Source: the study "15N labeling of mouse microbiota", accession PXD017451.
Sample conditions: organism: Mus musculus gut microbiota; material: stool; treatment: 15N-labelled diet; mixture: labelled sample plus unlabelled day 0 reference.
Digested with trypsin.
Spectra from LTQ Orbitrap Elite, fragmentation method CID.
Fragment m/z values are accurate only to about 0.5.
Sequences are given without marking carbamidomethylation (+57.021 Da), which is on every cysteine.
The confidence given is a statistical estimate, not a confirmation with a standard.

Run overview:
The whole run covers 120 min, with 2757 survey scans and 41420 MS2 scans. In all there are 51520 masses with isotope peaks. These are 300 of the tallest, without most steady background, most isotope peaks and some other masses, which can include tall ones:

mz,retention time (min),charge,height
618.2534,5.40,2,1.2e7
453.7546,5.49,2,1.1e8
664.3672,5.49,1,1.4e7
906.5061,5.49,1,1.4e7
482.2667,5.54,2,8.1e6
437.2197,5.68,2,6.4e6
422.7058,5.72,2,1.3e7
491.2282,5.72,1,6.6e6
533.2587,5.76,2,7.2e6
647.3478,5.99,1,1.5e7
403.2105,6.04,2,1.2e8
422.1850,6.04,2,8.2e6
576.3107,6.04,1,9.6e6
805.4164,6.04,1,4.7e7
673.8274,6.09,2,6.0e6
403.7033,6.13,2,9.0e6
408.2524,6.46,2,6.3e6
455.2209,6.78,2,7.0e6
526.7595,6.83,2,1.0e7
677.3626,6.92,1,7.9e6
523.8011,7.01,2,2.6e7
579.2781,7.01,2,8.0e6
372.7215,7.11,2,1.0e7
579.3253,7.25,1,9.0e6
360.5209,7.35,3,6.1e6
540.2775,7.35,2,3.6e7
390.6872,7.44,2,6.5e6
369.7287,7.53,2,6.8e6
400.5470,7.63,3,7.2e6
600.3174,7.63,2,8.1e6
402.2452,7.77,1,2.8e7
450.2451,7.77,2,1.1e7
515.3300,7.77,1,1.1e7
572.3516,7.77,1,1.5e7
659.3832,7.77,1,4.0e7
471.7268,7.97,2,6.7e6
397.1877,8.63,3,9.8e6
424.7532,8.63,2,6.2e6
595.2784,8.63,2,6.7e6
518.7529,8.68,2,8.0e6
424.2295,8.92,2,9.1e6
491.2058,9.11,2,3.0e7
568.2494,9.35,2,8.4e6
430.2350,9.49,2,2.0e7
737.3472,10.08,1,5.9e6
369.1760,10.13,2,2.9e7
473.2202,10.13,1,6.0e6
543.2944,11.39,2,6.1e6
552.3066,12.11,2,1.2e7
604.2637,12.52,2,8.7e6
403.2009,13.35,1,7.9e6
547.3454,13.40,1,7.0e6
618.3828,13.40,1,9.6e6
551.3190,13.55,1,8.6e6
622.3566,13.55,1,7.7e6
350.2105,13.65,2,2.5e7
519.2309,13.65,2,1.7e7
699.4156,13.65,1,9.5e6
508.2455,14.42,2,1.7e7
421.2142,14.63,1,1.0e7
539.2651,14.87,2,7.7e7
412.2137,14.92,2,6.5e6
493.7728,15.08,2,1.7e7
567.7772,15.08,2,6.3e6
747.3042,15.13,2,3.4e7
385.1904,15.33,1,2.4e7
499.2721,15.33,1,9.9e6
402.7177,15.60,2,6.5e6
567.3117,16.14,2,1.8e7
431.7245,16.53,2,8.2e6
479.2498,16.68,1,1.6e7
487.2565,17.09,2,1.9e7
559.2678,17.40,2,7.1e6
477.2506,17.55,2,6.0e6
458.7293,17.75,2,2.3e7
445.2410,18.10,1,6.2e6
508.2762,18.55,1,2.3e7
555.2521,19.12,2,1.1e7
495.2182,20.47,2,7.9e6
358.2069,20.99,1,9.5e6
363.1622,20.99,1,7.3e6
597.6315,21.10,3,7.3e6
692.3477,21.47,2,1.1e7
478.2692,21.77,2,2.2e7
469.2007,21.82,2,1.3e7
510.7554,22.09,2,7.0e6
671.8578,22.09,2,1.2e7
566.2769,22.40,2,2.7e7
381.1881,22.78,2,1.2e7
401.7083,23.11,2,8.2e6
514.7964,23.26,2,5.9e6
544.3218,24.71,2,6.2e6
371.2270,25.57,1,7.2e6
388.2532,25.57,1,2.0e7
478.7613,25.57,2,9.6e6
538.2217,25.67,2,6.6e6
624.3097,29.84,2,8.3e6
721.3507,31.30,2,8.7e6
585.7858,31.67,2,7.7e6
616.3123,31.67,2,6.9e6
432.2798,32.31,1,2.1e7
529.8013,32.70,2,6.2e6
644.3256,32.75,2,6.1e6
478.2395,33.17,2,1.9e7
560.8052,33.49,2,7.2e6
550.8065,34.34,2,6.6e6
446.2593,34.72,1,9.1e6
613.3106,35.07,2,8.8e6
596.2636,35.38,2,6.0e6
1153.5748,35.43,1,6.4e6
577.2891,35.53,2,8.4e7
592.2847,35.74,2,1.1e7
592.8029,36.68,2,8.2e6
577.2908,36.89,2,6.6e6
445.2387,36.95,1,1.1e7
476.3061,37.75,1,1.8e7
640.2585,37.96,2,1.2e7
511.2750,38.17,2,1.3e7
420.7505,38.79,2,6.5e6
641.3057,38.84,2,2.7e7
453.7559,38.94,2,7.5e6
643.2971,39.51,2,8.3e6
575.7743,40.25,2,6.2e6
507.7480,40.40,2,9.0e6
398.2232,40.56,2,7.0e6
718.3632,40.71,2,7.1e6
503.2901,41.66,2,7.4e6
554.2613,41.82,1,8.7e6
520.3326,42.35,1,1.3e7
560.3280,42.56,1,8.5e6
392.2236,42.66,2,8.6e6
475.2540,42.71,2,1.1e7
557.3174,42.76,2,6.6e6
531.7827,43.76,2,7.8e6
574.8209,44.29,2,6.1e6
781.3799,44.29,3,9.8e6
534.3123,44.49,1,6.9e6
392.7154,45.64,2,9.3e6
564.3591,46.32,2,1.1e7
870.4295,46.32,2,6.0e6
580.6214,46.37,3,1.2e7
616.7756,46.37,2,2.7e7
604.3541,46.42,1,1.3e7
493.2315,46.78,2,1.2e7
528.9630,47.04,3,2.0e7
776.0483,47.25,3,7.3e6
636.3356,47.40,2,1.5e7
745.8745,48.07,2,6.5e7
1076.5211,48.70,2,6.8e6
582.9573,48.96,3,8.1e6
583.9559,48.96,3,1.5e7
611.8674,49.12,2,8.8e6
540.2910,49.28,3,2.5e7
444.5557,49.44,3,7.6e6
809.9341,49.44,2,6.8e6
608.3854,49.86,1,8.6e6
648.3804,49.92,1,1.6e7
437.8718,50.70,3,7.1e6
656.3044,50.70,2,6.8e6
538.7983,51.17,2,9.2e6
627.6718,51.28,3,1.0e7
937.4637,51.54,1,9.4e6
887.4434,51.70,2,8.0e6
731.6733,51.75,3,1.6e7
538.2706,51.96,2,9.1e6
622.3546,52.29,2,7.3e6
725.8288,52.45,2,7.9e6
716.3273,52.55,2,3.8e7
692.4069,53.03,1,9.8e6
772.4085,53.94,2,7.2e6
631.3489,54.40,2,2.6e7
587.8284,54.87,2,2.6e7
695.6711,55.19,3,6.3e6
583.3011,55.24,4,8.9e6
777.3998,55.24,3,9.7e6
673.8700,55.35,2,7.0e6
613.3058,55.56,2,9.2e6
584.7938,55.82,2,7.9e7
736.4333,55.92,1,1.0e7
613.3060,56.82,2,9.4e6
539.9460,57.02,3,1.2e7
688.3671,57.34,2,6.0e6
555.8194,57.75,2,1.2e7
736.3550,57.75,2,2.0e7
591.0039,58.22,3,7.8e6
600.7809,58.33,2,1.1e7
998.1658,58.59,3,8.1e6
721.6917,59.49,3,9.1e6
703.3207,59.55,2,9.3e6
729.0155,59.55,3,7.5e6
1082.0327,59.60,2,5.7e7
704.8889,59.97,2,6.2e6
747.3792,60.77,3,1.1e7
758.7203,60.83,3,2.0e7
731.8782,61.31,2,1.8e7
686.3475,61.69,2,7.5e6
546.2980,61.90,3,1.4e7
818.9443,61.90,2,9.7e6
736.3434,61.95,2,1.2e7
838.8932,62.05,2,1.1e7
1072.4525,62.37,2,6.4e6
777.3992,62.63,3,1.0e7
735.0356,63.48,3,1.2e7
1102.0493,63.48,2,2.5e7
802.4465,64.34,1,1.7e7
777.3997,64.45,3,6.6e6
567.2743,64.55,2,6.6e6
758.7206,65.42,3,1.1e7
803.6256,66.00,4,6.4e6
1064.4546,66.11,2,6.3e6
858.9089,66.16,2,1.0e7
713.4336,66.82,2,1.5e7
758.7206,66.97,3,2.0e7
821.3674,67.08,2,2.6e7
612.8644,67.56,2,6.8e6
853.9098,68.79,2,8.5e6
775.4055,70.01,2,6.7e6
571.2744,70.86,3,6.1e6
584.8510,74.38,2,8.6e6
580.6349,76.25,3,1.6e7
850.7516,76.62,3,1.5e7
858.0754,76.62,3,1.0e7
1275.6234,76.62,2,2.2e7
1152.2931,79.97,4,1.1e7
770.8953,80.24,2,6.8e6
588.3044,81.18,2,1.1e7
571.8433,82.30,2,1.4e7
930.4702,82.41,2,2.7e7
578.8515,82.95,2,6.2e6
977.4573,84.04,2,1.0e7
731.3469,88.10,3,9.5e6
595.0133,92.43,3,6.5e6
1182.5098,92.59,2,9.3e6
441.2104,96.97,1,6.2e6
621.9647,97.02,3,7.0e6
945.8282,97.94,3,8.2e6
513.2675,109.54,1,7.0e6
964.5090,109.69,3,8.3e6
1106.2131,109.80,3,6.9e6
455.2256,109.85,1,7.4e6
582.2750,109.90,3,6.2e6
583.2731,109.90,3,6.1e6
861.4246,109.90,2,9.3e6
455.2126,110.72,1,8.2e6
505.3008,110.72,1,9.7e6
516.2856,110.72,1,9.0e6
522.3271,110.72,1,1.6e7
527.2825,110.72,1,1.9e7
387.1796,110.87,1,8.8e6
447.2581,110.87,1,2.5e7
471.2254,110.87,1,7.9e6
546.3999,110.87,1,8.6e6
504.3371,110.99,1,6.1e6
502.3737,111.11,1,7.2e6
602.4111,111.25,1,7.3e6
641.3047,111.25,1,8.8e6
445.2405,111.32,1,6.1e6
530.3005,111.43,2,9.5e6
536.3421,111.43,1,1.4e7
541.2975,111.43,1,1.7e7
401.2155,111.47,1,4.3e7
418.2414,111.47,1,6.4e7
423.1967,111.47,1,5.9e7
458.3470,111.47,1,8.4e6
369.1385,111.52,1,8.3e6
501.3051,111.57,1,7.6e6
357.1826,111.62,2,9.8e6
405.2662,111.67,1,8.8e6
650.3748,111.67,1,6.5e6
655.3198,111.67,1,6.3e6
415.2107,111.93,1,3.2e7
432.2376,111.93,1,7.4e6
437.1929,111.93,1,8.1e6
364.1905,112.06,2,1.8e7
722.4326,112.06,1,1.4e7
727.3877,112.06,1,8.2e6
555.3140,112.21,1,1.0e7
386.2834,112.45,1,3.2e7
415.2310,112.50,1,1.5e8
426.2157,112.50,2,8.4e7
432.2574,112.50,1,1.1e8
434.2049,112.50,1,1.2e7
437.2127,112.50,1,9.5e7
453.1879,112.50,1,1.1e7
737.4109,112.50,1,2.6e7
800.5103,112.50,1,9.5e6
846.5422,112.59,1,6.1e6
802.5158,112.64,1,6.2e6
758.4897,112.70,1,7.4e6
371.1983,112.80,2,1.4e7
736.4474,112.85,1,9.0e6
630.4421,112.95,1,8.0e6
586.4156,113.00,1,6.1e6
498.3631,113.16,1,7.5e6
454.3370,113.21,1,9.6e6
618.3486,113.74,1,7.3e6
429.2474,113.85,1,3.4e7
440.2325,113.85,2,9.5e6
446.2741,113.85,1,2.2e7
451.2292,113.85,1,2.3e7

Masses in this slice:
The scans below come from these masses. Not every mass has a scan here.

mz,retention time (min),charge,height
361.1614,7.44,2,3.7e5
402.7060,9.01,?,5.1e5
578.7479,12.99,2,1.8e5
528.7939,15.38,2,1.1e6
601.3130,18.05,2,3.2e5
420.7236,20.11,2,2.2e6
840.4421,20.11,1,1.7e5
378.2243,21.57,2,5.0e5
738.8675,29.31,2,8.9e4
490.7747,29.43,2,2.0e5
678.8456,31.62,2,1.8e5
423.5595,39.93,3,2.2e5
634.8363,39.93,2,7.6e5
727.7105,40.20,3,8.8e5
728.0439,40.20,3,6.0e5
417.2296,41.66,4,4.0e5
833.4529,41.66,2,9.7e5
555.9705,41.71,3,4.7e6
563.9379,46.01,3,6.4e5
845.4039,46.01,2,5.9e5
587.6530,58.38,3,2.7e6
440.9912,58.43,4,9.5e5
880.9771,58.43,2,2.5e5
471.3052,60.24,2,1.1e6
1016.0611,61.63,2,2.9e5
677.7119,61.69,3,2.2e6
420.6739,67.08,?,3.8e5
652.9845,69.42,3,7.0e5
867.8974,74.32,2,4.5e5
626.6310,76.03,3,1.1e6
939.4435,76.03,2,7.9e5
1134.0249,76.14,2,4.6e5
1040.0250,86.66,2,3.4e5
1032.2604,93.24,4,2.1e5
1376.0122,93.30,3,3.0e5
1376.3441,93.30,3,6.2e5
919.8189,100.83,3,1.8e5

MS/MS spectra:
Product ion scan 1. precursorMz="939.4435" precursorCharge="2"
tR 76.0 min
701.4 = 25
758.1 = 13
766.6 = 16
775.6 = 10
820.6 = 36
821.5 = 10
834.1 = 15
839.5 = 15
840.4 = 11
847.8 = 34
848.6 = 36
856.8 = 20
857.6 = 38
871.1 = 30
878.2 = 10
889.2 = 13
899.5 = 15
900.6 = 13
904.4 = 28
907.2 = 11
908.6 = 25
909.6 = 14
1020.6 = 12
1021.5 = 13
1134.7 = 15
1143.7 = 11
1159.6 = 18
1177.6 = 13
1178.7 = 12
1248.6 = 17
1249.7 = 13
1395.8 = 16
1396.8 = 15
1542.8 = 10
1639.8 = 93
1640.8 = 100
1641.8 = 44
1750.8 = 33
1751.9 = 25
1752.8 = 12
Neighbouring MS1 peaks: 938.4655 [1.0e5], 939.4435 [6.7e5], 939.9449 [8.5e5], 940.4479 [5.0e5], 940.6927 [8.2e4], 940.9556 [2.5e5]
Likeliest peptide: HTPFFNNYRPQFYF (almost certain, 99%)
Peaks accounted for: y5 (701.4), b12 2+ (775.6), y12 2+ (820.6), y6-H2O (839.5), y6 (857.6), y13 2+ (871.1), y7 (1020.6), b8 (1021.5), y8 (1134.7), b9-H2O (1159.6), b9 (1177.6), y9 (1248.6), y9 isotope (1249.7), y10 (1395.8), y10 isotope (1396.8), y11 (1542.8), y12 (1639.8), y12 isotope (1640.8)

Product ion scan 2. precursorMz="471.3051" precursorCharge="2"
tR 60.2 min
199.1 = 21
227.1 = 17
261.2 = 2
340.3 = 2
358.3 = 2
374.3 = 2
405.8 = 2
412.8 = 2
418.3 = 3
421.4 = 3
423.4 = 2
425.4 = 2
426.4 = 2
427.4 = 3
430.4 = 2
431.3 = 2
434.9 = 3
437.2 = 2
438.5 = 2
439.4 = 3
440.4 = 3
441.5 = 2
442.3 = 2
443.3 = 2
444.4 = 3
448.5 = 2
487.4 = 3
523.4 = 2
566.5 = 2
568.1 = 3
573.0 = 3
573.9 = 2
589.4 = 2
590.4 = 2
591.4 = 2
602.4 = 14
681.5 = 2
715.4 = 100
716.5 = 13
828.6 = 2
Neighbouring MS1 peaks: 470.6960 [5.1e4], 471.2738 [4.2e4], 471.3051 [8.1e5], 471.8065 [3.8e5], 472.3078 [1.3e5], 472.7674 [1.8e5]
Likeliest peptide: LIIDLINK (about even, 45%); else ILLDILNK (about even, 45%); else LLLILDNK (less likely, 5%)
Peaks accounted for, assuming the first: a2 (199.1), b2 (227.1), y2 (261.2), b3 (340.3), y3 (374.3), b4-H2O (437.2), y4 (487.4), y5 (602.4), b6 (681.5), y6 (715.4), y6 isotope (716.5), y7 (828.6)

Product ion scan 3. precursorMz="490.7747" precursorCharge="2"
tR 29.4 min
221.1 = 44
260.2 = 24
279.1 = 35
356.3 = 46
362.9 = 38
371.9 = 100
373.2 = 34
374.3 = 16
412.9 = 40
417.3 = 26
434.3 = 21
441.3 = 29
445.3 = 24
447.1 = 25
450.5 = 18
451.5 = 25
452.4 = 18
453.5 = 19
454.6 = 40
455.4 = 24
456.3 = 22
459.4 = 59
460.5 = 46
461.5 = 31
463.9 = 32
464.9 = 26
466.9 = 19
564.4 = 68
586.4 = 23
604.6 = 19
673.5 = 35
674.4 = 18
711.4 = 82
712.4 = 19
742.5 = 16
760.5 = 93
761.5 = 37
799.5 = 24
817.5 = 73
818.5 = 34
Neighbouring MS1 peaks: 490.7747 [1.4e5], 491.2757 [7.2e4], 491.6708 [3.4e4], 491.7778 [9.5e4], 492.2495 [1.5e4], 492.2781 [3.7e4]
Likeliest peptide: YGSSNVLLK (almost certain, 99%)
Peaks accounted for: b2 (221.1), y2 (260.2), y3 (373.2), y5 (586.4), y6 (673.5), y6 isotope (674.4), y7-H2O (742.5), y7 (760.5), y7 isotope (761.5), y8-H2O (799.5), y8 (817.5), y8 isotope (818.5)

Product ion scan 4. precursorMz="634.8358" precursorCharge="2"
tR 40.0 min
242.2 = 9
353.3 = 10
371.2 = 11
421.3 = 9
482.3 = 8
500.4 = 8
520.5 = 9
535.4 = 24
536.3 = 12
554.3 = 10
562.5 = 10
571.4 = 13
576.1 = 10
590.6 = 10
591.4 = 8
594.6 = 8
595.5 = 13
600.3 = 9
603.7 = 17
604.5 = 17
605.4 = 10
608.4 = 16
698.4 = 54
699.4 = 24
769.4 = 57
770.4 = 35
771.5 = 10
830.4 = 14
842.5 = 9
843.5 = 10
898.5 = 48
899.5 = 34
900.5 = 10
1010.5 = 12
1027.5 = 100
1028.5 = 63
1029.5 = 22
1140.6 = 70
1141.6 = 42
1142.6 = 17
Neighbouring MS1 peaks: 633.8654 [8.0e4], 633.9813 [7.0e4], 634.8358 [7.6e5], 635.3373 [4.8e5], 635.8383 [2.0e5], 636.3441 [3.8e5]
Likeliest peptide: KLEEAYNFVR (almost certain, 99%)
Peaks accounted for: b2 (242.2), b3-H2O (353.3), b3 (371.2), y3 (421.3), b4-H2O (482.3), b4 (500.4), y4 (535.4), b5-NH3 (554.3), b5 (571.4), y5 (698.4), y5 isotope (699.4), y6 (769.4), y6 isotope (770.4), b7-H2O (830.4), y7 (898.5), y7 isotope (899.5), y8-NH3 (1010.5), y8 (1027.5), y8 isotope (1028.5), y9 (1140.6), y9 isotope (1141.6)

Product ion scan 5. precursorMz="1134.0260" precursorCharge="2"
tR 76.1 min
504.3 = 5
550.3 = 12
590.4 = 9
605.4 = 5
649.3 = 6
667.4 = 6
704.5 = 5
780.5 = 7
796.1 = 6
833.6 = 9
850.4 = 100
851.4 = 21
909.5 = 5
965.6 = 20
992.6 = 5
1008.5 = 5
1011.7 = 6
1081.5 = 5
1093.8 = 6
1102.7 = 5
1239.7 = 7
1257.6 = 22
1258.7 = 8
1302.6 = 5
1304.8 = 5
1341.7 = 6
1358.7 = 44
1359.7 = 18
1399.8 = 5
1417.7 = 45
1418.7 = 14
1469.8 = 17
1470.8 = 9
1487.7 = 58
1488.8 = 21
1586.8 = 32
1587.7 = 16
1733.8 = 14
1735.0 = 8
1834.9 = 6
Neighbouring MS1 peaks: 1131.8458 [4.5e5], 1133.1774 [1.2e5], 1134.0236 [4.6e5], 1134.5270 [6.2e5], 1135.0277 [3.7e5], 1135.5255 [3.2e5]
Likeliest peptide: IN(+0.98)GFTFVETEYDPYTNEVK (highly likely, 95%)
Peaks accounted for: y5 (590.4), b7 (780.5), y7-NH3 (833.6), y7 (850.4), y7 isotope (851.4), b8 (909.5), y8 (965.6), b9-H2O (992.6), y10-H2O (1239.7), y10 (1257.6), y10 isotope (1258.7), b11 (1302.6), y11-NH3 (1341.7), y11 (1358.7), y11 isotope (1359.7), b12-H2O (1399.8), b12 (1417.7), b12 isotope (1418.7), y12-H2O (1469.8), y12-H2O isotope (1470.8), y12 (1487.7), y12 isotope (1488.8), y13 (1586.8), y13 isotope (1587.7), y14 (1733.8), y14 isotope (1735.0), y15 (1834.9)

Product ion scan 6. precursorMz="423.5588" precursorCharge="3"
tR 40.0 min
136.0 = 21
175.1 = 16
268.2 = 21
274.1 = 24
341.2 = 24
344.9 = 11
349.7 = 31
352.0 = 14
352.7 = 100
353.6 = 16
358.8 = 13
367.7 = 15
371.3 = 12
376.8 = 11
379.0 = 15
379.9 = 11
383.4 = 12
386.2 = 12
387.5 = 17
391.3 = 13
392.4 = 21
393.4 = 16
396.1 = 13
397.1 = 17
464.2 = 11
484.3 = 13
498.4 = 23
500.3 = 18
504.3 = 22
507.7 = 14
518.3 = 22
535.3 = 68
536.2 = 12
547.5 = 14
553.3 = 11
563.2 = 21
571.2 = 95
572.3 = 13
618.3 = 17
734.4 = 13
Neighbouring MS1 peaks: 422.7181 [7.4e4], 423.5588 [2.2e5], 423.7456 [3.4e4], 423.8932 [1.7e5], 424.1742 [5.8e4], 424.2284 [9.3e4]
The same neutral mass as scan 4, at another charge and at about the same time. The peaks in common include that scan's b3, b4 and y4.
Likeliest peptide: KLEEAYNFVR (almost certain, 98%)
Peaks accounted for: Y immonium (136.0), y1 (175.1), y4 2+ (268.2), y2 (274.1), y5 2+ (349.7), b6-H2O 2+ (358.8), b6 2+ (367.7), b3 (371.3), b8 2+ (498.4), b4 (500.3), y4-NH3 (518.3), y4 (535.3), y4 isotope (536.2), b5 or y9 2+ (571.2), b6 (734.4)

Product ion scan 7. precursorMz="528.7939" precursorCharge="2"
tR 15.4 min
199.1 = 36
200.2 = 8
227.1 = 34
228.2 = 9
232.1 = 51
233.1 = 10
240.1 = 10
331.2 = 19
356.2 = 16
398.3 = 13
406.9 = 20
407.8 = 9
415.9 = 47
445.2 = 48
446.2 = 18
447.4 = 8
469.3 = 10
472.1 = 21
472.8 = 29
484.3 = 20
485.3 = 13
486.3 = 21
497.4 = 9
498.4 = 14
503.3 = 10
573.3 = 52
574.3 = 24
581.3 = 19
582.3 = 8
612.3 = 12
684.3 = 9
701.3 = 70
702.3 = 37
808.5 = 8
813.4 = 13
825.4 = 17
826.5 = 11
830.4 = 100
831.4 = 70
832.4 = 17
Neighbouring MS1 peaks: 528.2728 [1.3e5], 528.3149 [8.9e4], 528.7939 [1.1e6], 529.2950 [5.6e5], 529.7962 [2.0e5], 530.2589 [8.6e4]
Likeliest peptide: LLEQQNVGR (almost certain, 99%)
Peaks accounted for: a2 (199.1), b2 (227.1), y2 (232.1), y3 (331.2), b3 (356.2), y7 2+ (415.9), y4 (445.2), y4 isotope (446.2), b4 (484.3), y5 (573.3), y5 isotope (574.3), b5 (612.3), y6-NH3 (684.3), y6 (701.3), y6 isotope (702.3), y7-NH3 (813.4), b7 (825.4), b7 isotope (826.5), y7 (830.4)

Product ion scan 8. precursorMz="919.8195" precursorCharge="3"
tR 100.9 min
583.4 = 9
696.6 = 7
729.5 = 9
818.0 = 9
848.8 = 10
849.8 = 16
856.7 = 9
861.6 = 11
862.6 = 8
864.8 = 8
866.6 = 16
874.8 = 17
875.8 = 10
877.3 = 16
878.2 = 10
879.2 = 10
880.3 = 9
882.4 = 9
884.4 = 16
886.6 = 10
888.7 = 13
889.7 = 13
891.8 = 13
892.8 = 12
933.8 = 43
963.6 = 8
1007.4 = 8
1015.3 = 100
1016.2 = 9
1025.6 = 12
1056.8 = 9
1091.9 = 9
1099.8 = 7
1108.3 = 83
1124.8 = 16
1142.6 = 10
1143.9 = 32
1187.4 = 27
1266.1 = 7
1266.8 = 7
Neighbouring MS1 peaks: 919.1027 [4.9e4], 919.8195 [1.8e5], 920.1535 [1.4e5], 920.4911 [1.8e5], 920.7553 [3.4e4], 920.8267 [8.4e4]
Likeliest peptide: LLGTSAWYAPGAAGAFVVESIIHNQGK (highly likely, 90%)
Peaks accounted for: y5 (583.4), y6 (696.6), b7 (729.5), y17 2+ (849.8), y26 3+ (882.4), y19 2+ (933.8), b9 (963.6), y20 2+ (1015.3), y9 (1025.6), y21 2+ (1108.3), y10 (1124.8), y22 2+ (1143.9), y23 2+ (1187.4), y25 2+ (1266.1)

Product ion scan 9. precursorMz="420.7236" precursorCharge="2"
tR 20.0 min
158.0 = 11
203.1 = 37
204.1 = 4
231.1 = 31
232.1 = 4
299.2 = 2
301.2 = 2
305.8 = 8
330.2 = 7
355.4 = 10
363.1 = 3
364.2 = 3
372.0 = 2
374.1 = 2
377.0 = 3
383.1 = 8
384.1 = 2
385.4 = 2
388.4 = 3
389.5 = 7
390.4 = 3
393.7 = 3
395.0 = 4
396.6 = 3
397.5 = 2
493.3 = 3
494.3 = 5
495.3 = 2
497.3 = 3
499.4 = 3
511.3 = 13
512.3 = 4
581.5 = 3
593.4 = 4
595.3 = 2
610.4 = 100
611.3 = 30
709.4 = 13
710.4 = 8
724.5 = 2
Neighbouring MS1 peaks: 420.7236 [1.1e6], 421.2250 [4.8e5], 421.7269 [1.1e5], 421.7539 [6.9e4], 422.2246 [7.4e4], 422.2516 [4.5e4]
Likeliest peptide: MVVQHNL (almost certain, 99%)
Peaks accounted for: a2 (203.1), b2 (231.1), y5 2+ (305.8), b3 (330.2), y6 2+ or b6 2+ (355.4), y4-NH3 (494.3), y4-NH3 isotope (495.3), y4 (511.3), y4 isotope (512.3), b5 (595.3), y5 (610.4), y5 isotope (611.3), y6 (709.4)

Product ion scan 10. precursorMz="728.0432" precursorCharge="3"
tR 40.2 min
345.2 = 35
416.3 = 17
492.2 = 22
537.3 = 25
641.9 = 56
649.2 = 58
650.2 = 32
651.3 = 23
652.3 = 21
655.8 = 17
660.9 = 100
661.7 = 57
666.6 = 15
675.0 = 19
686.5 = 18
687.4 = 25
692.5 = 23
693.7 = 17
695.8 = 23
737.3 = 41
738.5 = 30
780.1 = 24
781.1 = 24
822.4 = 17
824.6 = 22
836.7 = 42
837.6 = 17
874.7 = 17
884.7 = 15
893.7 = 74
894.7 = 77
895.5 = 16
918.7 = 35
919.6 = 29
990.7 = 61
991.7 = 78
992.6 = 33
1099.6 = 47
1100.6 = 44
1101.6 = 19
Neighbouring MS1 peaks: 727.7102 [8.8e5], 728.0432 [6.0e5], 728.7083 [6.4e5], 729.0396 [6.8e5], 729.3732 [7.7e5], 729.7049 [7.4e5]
Likeliest peptide: TVGHNIDLRPNETMSVAPTK isolated at M+2 (more likely than not, 75%); else TVGHNIDLRPN(+0.98)ETMSVAPTK isolated at M+1 (less likely, 5%); else none of these (less likely, 20%)
The 1 Da shift has two readings: isotope or deamidation.
Peaks accounted for, assuming the first: y3 (345.2), y4 (416.3), b5-NH3 (492.2), y17 3+ (641.9), y18 3+ (660.9), b7 (737.3), y14 2+ (780.1), b14-H2O 2+ (781.1), a8 (822.4), b15-H2O 2+ (824.6), y15 2+ (836.7), y16-H2O 2+ (884.7), y16 2+ (893.7), b17 2+ (918.7), y18 2+ (990.7)

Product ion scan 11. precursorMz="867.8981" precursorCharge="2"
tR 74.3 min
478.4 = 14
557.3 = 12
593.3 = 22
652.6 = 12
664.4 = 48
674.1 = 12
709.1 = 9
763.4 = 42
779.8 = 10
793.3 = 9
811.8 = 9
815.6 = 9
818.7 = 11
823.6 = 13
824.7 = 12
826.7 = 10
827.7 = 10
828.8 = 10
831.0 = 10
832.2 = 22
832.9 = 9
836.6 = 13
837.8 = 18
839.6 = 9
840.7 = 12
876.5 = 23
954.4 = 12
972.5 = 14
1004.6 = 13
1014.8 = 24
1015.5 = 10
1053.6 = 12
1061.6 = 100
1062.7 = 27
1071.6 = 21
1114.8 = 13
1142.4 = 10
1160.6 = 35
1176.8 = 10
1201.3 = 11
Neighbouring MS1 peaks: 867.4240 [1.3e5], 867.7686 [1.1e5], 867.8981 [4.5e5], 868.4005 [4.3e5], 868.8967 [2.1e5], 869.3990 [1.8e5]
Likeliest peptide: SAGDDEVGQLVADAMEK (almost certain, 99%)
Peaks accounted for: y4 (478.4), b6-H2O (557.3), y5 (593.3), y6 (664.4), y7 (763.4), y8 (876.5), b10-H2O (954.4), b10 (972.5), y9 (1004.6), y10 (1061.6), y10 isotope (1062.7), b11 (1071.6), y11 (1160.6)

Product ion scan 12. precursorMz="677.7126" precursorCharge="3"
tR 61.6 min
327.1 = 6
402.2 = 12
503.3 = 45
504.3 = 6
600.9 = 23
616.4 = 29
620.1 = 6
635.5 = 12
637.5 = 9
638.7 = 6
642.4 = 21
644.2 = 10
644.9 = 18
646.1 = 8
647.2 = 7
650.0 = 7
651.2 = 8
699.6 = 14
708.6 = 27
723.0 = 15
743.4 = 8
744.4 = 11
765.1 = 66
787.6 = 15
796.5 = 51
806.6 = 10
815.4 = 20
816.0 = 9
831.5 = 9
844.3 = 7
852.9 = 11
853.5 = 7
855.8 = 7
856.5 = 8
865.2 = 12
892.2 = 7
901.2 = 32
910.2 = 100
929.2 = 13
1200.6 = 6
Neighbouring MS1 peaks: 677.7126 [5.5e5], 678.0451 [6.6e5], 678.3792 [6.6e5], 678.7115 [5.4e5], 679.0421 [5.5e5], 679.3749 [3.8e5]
Likeliest peptide: VINLFRPTMGASQITVQR (almost certain, 99%)
Peaks accounted for: b3 (327.1), y3 (402.2), y4 (503.3), y4 isotope (504.3), b11 2+ (600.9), y5 (616.4), b12-H2O 2+ (635.5), b13-H2O 2+ (699.6), b13 2+ (708.6), y13 2+ (723.0), b6 (743.4), y6 (744.4), b14 2+ (765.1), y14-H2O 2+ (787.6), y14 2+ (796.5), b15-H2O 2+ (806.6), b15 2+ (815.4), y7 (831.5), y15 2+ (852.9), b16-H2O 2+ (855.8), b16 2+ (865.2), y16-H2O 2+ (901.2), y16 2+ (910.2), b17 2+ (929.2), b11 (1200.6)

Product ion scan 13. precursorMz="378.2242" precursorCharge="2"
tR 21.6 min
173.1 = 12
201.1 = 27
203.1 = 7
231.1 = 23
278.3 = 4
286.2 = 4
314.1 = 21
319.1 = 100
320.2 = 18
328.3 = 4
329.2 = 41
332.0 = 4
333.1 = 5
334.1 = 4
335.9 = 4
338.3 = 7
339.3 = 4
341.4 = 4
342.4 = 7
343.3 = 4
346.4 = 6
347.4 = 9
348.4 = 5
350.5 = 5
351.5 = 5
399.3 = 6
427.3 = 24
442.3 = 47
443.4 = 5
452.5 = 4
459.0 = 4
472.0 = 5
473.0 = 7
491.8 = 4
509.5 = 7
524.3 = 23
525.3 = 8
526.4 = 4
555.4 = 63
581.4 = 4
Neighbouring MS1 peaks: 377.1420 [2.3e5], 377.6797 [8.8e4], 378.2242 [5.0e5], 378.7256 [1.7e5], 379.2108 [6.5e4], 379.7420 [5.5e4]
Likeliest peptide: AEILPGR (almost certain, 99%)
Peaks accounted for: a2 (173.1), b2 (201.1), a3 (286.2), b3 (314.1), y3 (329.2), a4 (399.3), b4 (427.3), y4 (442.3), y4 isotope (443.4), b5 (524.3), b5 isotope (525.3), y5 (555.4), b6 (581.4)

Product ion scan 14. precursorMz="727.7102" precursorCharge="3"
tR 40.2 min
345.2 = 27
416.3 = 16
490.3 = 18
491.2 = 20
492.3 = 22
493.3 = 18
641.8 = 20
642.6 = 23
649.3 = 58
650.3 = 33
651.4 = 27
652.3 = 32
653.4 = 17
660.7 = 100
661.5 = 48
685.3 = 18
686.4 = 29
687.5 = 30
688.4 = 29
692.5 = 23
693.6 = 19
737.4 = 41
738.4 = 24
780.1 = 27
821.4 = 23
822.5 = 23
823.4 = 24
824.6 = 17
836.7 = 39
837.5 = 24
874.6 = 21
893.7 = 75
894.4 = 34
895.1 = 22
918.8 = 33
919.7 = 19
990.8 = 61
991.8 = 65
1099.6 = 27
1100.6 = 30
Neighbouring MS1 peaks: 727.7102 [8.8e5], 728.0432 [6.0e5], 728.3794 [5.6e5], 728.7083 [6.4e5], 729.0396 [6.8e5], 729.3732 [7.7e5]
Likeliest peptide: TVGHNIDLRPNETMSVAPTK isolated at M+1 (highly likely, 85%); else none of these (less likely, 15%)
Peaks accounted for: y3 (345.2), y4 (416.3), b5-H2O (491.2), b5-NH3 (492.3), y17 3+ (641.8), y18 3+ (660.7), b7 (737.4), b7 isotope (738.4), y14 2+ (780.1), a8 (822.5), y15 2+ (836.7), y16 2+ (893.7), b17 2+ (918.8), y18 2+ (990.8)

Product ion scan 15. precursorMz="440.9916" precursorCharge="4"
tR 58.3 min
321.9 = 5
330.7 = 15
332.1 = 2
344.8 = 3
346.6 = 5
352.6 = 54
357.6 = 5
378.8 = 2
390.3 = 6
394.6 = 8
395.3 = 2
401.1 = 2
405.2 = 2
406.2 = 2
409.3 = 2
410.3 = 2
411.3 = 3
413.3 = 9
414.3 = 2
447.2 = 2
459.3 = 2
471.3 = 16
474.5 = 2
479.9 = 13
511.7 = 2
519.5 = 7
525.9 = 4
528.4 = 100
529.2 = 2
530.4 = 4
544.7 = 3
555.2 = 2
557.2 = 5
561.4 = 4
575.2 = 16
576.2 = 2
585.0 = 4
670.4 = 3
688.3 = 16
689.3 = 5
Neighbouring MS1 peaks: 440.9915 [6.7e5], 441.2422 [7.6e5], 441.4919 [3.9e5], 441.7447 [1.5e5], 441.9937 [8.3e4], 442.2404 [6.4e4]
Likeliest peptide: EGYDKLPDEALAALKK (almost certain, 99%)
Peaks accounted for: y10 3+ (352.6), y8-H2O 2+ (413.3), b4-H2O (447.2), y4 (459.3), y9 2+ (479.9), y10 2+ (528.4), y5 (530.4), b5-H2O (575.2), y11 2+ (585.0), b6-H2O (688.3)

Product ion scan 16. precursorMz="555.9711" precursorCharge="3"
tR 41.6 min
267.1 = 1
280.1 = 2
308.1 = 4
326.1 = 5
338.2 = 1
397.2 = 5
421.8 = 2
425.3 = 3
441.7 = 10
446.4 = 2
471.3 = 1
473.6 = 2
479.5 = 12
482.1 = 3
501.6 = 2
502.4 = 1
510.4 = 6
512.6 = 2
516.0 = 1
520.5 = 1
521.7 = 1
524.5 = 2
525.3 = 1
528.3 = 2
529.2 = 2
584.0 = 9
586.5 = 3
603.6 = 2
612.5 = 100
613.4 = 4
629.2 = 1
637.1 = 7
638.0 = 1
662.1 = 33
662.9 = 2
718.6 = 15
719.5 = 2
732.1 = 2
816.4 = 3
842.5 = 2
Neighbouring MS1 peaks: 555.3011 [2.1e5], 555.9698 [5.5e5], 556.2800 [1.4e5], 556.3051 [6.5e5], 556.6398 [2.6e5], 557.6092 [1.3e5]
Likeliest peptide: ETIVGFQTDKPFKR (almost certain, 99%)
Peaks accounted for: b3-H2O (326.1), b4-H2O (425.3), y11 3+ (441.7), y7 2+ (446.4), y12 3+ (479.5), y8 2+ (510.4), y9 2+ (584.0), y10 2+ (612.5), y11 2+ (662.1), y12 2+ (718.6)

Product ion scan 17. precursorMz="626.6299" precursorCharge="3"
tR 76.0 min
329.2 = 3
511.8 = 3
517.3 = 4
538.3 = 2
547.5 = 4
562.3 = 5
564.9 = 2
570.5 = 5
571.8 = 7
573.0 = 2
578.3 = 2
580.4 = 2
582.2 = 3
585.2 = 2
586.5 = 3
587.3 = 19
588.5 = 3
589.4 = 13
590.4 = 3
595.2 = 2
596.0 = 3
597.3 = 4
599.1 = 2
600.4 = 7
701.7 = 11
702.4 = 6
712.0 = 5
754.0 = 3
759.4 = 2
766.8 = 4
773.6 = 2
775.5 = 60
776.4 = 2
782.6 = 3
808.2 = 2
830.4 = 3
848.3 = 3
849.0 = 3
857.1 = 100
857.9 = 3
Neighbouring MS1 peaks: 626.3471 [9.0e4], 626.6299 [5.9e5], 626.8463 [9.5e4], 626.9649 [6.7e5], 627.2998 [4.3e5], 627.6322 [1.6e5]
Likeliest peptide: no peptide assigned

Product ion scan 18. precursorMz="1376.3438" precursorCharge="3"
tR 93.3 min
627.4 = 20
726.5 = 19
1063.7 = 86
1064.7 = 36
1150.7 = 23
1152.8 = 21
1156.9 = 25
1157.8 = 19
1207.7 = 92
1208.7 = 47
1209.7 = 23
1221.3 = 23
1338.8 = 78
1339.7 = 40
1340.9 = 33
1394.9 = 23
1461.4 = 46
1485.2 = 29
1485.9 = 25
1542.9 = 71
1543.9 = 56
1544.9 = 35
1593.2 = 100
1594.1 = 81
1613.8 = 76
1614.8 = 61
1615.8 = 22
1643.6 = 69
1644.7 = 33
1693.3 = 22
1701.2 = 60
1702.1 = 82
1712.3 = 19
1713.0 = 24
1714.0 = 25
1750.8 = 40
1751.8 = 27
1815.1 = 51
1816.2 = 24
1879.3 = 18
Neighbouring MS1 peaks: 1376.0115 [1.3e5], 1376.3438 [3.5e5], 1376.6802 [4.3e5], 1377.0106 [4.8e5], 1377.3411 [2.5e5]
Likeliest peptide: DGVIQQVDTPQNLYDKPQNLFVAGFMGSPQMNFLDAK isolated at M+1 (more likely than not, 80%); else none of these (less likely, 20%)
Peaks accounted for: y9 (1063.7), y9 isotope (1064.7), y10 (1150.7), y21 2+ (1156.9), y11 (1207.7), y11 isotope (1208.7), y12 (1338.8), y12 isotope (1339.7), b25 2+ (1394.9), y13 (1485.9), y14 (1542.9), y14 isotope (1543.9), y15 (1613.8), y15 isotope (1614.8), y16 (1713.0), y16 isotope (1714.0), b16 (1815.1), b16 isotope (1816.2)

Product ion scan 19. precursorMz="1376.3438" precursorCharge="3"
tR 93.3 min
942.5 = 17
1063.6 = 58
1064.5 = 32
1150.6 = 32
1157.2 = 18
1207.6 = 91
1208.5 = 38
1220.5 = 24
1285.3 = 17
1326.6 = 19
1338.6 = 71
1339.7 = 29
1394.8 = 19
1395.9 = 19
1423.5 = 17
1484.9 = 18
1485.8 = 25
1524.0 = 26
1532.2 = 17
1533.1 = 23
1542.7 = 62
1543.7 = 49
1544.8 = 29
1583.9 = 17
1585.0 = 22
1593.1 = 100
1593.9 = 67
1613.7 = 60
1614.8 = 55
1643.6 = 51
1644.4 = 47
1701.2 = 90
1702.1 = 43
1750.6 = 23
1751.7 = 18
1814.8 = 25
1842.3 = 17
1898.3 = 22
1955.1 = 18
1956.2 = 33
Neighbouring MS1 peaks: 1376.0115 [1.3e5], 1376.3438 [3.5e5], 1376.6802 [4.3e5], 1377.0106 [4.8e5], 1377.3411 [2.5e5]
Likeliest peptide: DGVIQQVDTPQNLYDKPQNLFVAGFMGSPQMNFLDAK isolated at M+1 (highly likely, 85%); else none of these (less likely, 15%)
Peaks accounted for: y9 (1063.6), y9 isotope (1064.5), y10 (1150.6), y11 (1207.6), y11 isotope (1208.5), y22 2+ (1220.5), y12 (1338.6), y12 isotope (1339.7), b25 2+ (1394.8), y13 (1485.8), b28 2+ (1532.2), y14 (1542.7), y14 isotope (1543.7), y15 (1613.7), y15 isotope (1614.8), b16 (1814.8), b35 2+ (1955.1)

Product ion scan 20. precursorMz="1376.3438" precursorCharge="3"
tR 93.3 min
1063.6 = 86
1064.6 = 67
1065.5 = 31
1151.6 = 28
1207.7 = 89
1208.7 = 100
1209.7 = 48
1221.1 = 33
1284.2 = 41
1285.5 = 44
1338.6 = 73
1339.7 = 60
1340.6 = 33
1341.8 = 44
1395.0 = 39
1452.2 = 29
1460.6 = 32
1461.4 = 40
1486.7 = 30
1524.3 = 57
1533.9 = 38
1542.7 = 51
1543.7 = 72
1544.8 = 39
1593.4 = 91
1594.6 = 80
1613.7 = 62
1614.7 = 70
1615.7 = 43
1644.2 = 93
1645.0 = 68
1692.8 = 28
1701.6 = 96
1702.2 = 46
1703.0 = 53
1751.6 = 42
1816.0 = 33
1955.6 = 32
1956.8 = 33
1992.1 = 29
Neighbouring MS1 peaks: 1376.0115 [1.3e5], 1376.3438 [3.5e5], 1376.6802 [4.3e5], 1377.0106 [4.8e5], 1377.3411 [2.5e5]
Likeliest peptide: DGVIQQVDTPQNLYDKPQNLFVAGFMGSPQMN(+0.98)FLDAK (about even, 50%); else DGVIQQVDTPQNLYDKPQNLFVAGFMGSPQ(+0.98)MNFLDAK (less likely, 25%); else none of these (less likely, 25%)
Localization is not certain.
Peaks accounted for, assuming the first: y10 (1151.6), b21 2+ (1207.7), y11 (1208.7), y11 isotope (1209.7), y22 2+ (1221.1), b25 2+ (1395.0), b26-NH3 2+ (1452.2), b26 2+ (1460.6), y13 (1486.7), y14 (1543.7), y14 isotope (1544.8), y15 (1614.7), y15 isotope (1615.7), b35 2+ (1955.6)

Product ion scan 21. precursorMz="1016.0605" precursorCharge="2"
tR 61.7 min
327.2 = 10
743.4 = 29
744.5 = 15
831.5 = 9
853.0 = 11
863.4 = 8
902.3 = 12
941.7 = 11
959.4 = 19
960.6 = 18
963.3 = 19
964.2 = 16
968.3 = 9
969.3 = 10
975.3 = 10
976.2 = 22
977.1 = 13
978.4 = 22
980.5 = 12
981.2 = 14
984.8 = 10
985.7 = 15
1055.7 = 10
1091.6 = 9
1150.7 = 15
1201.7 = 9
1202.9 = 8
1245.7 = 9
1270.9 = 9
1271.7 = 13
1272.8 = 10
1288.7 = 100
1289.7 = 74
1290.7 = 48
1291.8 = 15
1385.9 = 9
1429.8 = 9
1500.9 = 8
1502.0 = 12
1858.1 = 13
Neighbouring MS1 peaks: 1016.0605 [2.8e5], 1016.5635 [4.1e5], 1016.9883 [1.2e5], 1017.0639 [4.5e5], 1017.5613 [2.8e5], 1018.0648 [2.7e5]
Same neutral mass as scan 12, in a different charge state and at about the same time. Recurring here: that scan's b3, b6, y7 and y15 2+.
Likeliest peptide: VINLFRPTMGASQITVQR (highly likely, 90%)
Peaks accounted for: b3 (327.2), b6 (743.4), y7 (831.5), y15 2+ (853.0), y8 (902.3), b8 (941.7), y9 (959.4), b9-NH3 (1055.7), y12-NH3 (1271.7), y12-NH3 isotope (1272.8), y12 (1288.7), y12 isotope (1289.7), a14 (1500.9)

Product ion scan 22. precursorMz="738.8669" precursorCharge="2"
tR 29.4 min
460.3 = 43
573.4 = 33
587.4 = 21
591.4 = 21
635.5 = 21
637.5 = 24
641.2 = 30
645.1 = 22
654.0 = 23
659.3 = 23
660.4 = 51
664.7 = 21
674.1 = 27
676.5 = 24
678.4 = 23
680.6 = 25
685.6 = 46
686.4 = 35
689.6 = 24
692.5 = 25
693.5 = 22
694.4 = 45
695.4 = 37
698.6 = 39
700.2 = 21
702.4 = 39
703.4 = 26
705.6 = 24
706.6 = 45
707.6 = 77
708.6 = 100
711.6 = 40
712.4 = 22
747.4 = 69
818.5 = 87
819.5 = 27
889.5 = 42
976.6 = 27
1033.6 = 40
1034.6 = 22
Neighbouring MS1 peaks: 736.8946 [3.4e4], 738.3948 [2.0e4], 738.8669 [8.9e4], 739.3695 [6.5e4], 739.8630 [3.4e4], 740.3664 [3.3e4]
Likeliest peptide: VADGTGSAASSIGEVR (almost certain, 99%)
Peaks accounted for: y4 (460.3), y5 (573.4), y14 2+ (654.0), b8 (659.3), y6 (660.4), y15 2+ (689.6), y7 (747.4), y8 (818.5), y8 isotope (819.5), y9 (889.5), y10 (976.6), y11 (1033.6), y11 isotope (1034.6)

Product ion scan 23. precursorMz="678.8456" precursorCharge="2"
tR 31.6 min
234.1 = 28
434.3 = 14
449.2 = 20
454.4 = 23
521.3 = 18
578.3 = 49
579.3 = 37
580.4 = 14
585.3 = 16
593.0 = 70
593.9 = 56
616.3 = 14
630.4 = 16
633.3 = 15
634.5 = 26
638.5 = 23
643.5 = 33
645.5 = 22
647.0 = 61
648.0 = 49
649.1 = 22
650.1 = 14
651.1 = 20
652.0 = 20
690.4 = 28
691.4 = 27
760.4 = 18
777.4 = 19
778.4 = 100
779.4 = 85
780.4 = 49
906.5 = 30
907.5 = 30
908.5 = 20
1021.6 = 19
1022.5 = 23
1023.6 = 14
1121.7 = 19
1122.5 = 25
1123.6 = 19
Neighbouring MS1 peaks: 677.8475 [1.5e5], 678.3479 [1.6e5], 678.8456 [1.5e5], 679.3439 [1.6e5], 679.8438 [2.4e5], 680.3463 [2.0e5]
Likeliest peptide: GLYDKLSGSAESK isolated at M+2 (highly likely, 90%)
Peaks accounted for: y2 (234.1), y4 (434.3), b4 (449.2), y5 (521.3), y6 (578.3), y11 2+ (593.0), b6 (690.4), b7-NH3 or y8-H2O (760.4), b7 (777.4), y8 (778.4), y9 (906.5), y10 (1021.6), b11 (1121.7)

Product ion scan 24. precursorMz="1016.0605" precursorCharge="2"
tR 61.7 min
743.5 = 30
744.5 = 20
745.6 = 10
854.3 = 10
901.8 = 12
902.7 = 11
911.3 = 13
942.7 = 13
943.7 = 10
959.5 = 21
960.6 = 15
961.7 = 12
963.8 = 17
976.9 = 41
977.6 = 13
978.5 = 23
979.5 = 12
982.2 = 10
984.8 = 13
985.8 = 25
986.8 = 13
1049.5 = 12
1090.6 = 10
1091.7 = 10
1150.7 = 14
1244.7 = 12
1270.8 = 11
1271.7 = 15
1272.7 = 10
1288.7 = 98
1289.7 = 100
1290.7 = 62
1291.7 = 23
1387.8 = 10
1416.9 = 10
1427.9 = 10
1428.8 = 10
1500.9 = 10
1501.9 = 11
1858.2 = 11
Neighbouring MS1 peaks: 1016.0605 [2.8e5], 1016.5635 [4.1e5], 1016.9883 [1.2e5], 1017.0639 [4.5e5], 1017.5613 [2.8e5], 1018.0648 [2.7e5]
The same precursor as scan 21 and at about the same time. Recurring here: that scan's b6, y9 and y12.
Likeliest peptide: VINLFRPTMGASQITVQR (highly likely, 90%)
Peaks accounted for: b6 (743.5), y6 (744.5), y6 isotope (745.6), y9 (959.5), y9 isotope (960.6), y10 (1090.6), b12-NH3 or y12-H2O (1270.8), y12-NH3 (1271.7), y12-NH3 isotope (1272.7), y12 (1288.7), y12 isotope (1289.7), a13 (1387.8), y13-NH3 (1427.9), y13-NH3 isotope (1428.8), a14 (1500.9)

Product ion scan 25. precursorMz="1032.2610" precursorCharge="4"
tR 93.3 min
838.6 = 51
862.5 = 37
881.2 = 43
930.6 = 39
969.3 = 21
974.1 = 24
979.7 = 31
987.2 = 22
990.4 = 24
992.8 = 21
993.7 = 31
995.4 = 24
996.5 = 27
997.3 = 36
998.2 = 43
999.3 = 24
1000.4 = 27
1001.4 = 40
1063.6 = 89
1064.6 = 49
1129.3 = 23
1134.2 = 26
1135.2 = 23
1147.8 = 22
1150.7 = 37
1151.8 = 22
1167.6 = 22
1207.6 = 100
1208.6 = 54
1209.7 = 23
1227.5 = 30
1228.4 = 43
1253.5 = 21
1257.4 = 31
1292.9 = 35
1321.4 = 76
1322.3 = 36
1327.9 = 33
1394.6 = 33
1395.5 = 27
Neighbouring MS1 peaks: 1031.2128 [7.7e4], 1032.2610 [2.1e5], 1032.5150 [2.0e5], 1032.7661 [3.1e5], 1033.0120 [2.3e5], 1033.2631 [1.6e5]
Likeliest peptide: DGVIQQVDTPQNLYDKPQNLFVAGFMGSPQMNFLDAK (highly likely, 90%)
Peaks accounted for: y7 (838.6), y18 2+ (987.2), y9 (1063.6), y9 isotope (1064.6), b20 2+ (1134.2), y21-H2O 2+ (1147.8), y10 (1150.7), y10 isotope (1151.8), y11 (1207.6), y11 isotope (1208.6), b22 2+ (1257.4), b23 2+ (1292.9), b24 2+ (1321.4)

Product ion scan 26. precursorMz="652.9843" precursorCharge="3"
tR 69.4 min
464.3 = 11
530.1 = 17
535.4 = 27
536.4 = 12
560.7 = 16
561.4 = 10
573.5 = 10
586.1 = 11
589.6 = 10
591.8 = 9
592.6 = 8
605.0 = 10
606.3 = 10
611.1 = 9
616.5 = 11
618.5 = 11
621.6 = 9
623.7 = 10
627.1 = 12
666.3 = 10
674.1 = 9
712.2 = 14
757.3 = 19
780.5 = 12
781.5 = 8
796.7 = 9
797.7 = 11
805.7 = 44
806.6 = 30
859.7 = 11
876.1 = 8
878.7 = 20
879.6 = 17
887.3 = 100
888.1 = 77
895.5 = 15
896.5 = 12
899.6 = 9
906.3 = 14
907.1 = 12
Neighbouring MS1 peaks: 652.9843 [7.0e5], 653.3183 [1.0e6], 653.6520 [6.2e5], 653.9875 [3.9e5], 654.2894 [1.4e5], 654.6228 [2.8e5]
Likeliest peptide: ALYPHMSVYDNMAFGLK (almost certain, 99%)
Peaks accounted for: y4 (464.3), y9 2+ (530.1), y5 (535.4), y5 isotope (536.4), b10 2+ (589.6), y6 (666.3), b12 2+ (712.2), y7 (780.5), y14 2+ (805.7), y15 2+ (887.3), y8 (895.5), b8 (899.6)

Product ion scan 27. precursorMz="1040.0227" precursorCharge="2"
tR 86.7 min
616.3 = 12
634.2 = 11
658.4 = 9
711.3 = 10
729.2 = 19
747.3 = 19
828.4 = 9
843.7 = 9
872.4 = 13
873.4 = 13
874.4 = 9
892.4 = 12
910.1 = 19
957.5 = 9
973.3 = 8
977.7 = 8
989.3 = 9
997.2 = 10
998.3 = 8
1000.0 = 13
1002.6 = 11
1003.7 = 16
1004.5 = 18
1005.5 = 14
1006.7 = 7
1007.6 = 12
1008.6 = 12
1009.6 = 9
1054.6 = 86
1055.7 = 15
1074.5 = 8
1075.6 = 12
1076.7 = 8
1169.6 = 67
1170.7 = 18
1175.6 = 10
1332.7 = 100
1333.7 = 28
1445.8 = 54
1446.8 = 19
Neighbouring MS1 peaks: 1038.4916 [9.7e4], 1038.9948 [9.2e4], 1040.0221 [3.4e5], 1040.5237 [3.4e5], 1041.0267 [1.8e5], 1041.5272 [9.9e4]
Likeliest peptide: SDSTGWIYDPEGIDVALLK (highly likely, 90%)
Peaks accounted for: b6-H2O (616.3), b6 (634.2), y6 (658.4), b7-H2O (729.2), b7 (747.3), y8 (828.4), b8-H2O (892.4), y9 (957.5), y10 (1054.6), y10 isotope (1055.7), y11 (1169.6), y11 isotope (1170.7), y12 (1332.7), y12 isotope (1333.7), y13 (1445.8), y13 isotope (1446.8)

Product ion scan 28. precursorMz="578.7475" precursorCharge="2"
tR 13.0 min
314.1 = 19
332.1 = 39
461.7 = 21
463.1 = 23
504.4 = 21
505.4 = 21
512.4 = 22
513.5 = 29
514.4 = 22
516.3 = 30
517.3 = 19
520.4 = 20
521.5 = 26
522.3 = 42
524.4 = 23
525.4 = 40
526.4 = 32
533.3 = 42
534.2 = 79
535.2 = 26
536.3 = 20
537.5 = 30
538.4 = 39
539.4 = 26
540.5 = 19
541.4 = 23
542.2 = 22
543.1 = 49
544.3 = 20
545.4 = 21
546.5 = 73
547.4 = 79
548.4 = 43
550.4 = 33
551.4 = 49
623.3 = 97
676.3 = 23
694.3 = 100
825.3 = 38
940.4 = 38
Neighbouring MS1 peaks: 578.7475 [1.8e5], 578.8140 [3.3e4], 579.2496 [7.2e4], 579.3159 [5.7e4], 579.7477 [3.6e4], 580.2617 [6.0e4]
Likeliest peptide: DTDMATEM(+15.99)VK (almost certain, 99%)
Peaks accounted for: b3-H2O (314.1), b3 (332.1), y8-H2O 2+ (461.7), b4 (463.1), y9-H2O 2+ (512.4), y9 2+ (521.5), y4 (522.3), b5 (534.2), b5 isotope (535.2), y5 (623.3), y6-H2O (676.3), y6 (694.3), y7 (825.3), y8 (940.4)

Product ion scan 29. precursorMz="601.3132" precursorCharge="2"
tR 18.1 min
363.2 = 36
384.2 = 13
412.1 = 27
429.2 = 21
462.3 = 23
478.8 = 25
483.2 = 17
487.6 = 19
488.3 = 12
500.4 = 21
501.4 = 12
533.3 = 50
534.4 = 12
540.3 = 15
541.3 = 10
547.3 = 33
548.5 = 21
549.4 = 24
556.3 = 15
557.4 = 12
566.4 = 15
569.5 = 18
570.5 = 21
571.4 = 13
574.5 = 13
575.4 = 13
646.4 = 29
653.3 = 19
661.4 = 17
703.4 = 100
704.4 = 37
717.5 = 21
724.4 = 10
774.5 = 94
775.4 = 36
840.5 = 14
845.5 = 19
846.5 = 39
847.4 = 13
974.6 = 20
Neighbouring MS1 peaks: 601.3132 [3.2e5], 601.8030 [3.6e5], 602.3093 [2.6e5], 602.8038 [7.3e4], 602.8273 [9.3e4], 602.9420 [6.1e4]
Likeliest peptide: NLQEAVNATNK (highly likely, 95%)
Peaks accounted for: y5 (547.3), b5 (556.3), y6 (646.4), y7 (717.5), b8 (840.5), y8 (846.5), y8 isotope (847.4), y9 (974.6)

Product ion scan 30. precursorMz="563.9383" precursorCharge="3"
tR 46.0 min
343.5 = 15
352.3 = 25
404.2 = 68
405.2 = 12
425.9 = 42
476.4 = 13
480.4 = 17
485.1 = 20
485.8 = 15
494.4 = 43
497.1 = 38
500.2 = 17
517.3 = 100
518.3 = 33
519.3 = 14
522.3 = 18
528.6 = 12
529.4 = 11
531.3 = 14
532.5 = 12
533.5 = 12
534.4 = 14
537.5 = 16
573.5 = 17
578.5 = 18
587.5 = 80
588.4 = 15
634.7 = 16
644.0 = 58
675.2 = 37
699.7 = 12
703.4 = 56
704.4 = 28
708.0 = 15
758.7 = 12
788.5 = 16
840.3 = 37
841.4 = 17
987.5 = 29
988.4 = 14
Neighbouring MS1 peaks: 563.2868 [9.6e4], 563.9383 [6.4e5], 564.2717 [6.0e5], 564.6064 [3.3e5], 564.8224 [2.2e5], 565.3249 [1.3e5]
Likeliest peptide: ATTHNDEAFWIQTR (highly likely, 90%)
Peaks accounted for: y5 2+ (352.3), y3 (404.2), y3 isotope (405.2), y6 2+ (425.9), b9 2+ (494.4), y4 (517.3), y4 isotope (518.3), b10 2+ (587.5), b11 2+ (644.0), y5 (703.4), y5 isotope (704.4), b12 2+ (708.0), b8 (840.3), b8 isotope (841.4), b9 (987.5), b9 isotope (988.4)

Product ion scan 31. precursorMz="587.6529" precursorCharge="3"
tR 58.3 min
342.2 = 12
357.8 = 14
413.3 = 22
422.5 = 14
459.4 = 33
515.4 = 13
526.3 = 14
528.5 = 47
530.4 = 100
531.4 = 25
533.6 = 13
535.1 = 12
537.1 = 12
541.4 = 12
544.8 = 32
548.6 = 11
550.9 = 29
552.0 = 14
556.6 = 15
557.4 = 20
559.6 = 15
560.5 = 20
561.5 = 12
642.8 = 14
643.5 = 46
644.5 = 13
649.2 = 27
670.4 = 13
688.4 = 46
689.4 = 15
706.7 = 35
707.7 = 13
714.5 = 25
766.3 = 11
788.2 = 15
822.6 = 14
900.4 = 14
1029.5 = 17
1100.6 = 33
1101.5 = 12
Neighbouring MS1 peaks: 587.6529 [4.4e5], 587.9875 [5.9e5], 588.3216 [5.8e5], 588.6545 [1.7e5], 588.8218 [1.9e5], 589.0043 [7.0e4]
The same neutral mass as scan 15, in a different charge state and at about the same time. Recurring here: scan 15's y4, y5 and y10 2+.
Likeliest peptide: EGYDKLPDEALAALKK (almost certain, 99%)
Peaks accounted for: y7 2+ (357.8), y8-H2O 2+ (413.3), y8 2+ (422.5), y4 (459.4), b9-H2O 2+ (515.4), y10 2+ (528.5), y5 (530.4), y5 isotope (531.4), y15 3+ (544.8), b10-H2O 2+ (550.9), y6 (643.5), y6 isotope (644.5), y12 2+ (649.2), b6-H2O (688.4), y13 2+ (706.7), y7 (714.5), y14 2+ (788.2), b8-H2O (900.4), b9-H2O (1029.5), b10-H2O (1100.6), b10-H2O isotope (1101.5)

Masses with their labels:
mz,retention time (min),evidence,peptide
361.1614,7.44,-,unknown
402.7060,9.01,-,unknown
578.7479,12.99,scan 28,DTDMATEM(+15.99)VK
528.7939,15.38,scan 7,LLEQQNVGR
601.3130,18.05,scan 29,NLQEAVNATNK
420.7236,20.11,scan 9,MVVQHNL
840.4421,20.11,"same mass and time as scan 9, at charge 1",MVVQHNL
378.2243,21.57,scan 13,AEILPGR
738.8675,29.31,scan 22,VADGTGSAASSIGEVR
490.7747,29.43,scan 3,YGSSNVLLK
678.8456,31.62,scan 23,GLYDKLSGSAESK isolated at M+2
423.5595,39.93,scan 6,KLEEAYNFVR
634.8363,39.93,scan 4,KLEEAYNFVR
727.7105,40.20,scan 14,TVGHNIDLRPNETMSVAPTK isolated at M+1
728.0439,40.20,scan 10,TVGHNIDLRPNETMSVAPTK isolated at M+2 (uncertain)
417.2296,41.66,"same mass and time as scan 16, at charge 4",ETIVGFQTDKPFKR
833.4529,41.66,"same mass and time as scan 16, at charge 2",ETIVGFQTDKPFKR
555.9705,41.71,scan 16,ETIVGFQTDKPFKR
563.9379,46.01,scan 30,ATTHNDEAFWIQTR
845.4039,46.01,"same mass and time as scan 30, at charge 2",ATTHNDEAFWIQTR
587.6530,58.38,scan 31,EGYDKLPDEALAALKK
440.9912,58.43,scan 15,EGYDKLPDEALAALKK
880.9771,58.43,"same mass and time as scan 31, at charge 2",EGYDKLPDEALAALKK
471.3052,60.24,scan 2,LIIDLINK (I or L uncertain)
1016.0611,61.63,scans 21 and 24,VINLFRPTMGASQITVQR
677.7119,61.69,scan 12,VINLFRPTMGASQITVQR
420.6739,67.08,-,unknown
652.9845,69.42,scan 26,ALYPHMSVYDNMAFGLK
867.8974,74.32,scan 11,SAGDDEVGQLVADAMEK
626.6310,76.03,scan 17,unknown
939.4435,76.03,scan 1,HTPFFNNYRPQFYF
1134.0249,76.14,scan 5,IN(+0.98)GFTFVETEYDPYTNEVK
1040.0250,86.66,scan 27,SDSTGWIYDPEGIDVALLK
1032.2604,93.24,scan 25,DGVIQQVDTPQNLYDKPQNLFVAGFMGSPQMNFLDAK
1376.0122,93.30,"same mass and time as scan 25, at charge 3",DGVIQQVDTPQNLYDKPQNLFVAGFMGSPQMNFLDAK
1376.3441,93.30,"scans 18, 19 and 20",DGVIQQVDTPQNLYDKPQNLFVAGFMGSPQMNFLDAK isolated at M+1
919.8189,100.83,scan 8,LLGTSAWYAPGAAGAFVVESIIHNQGK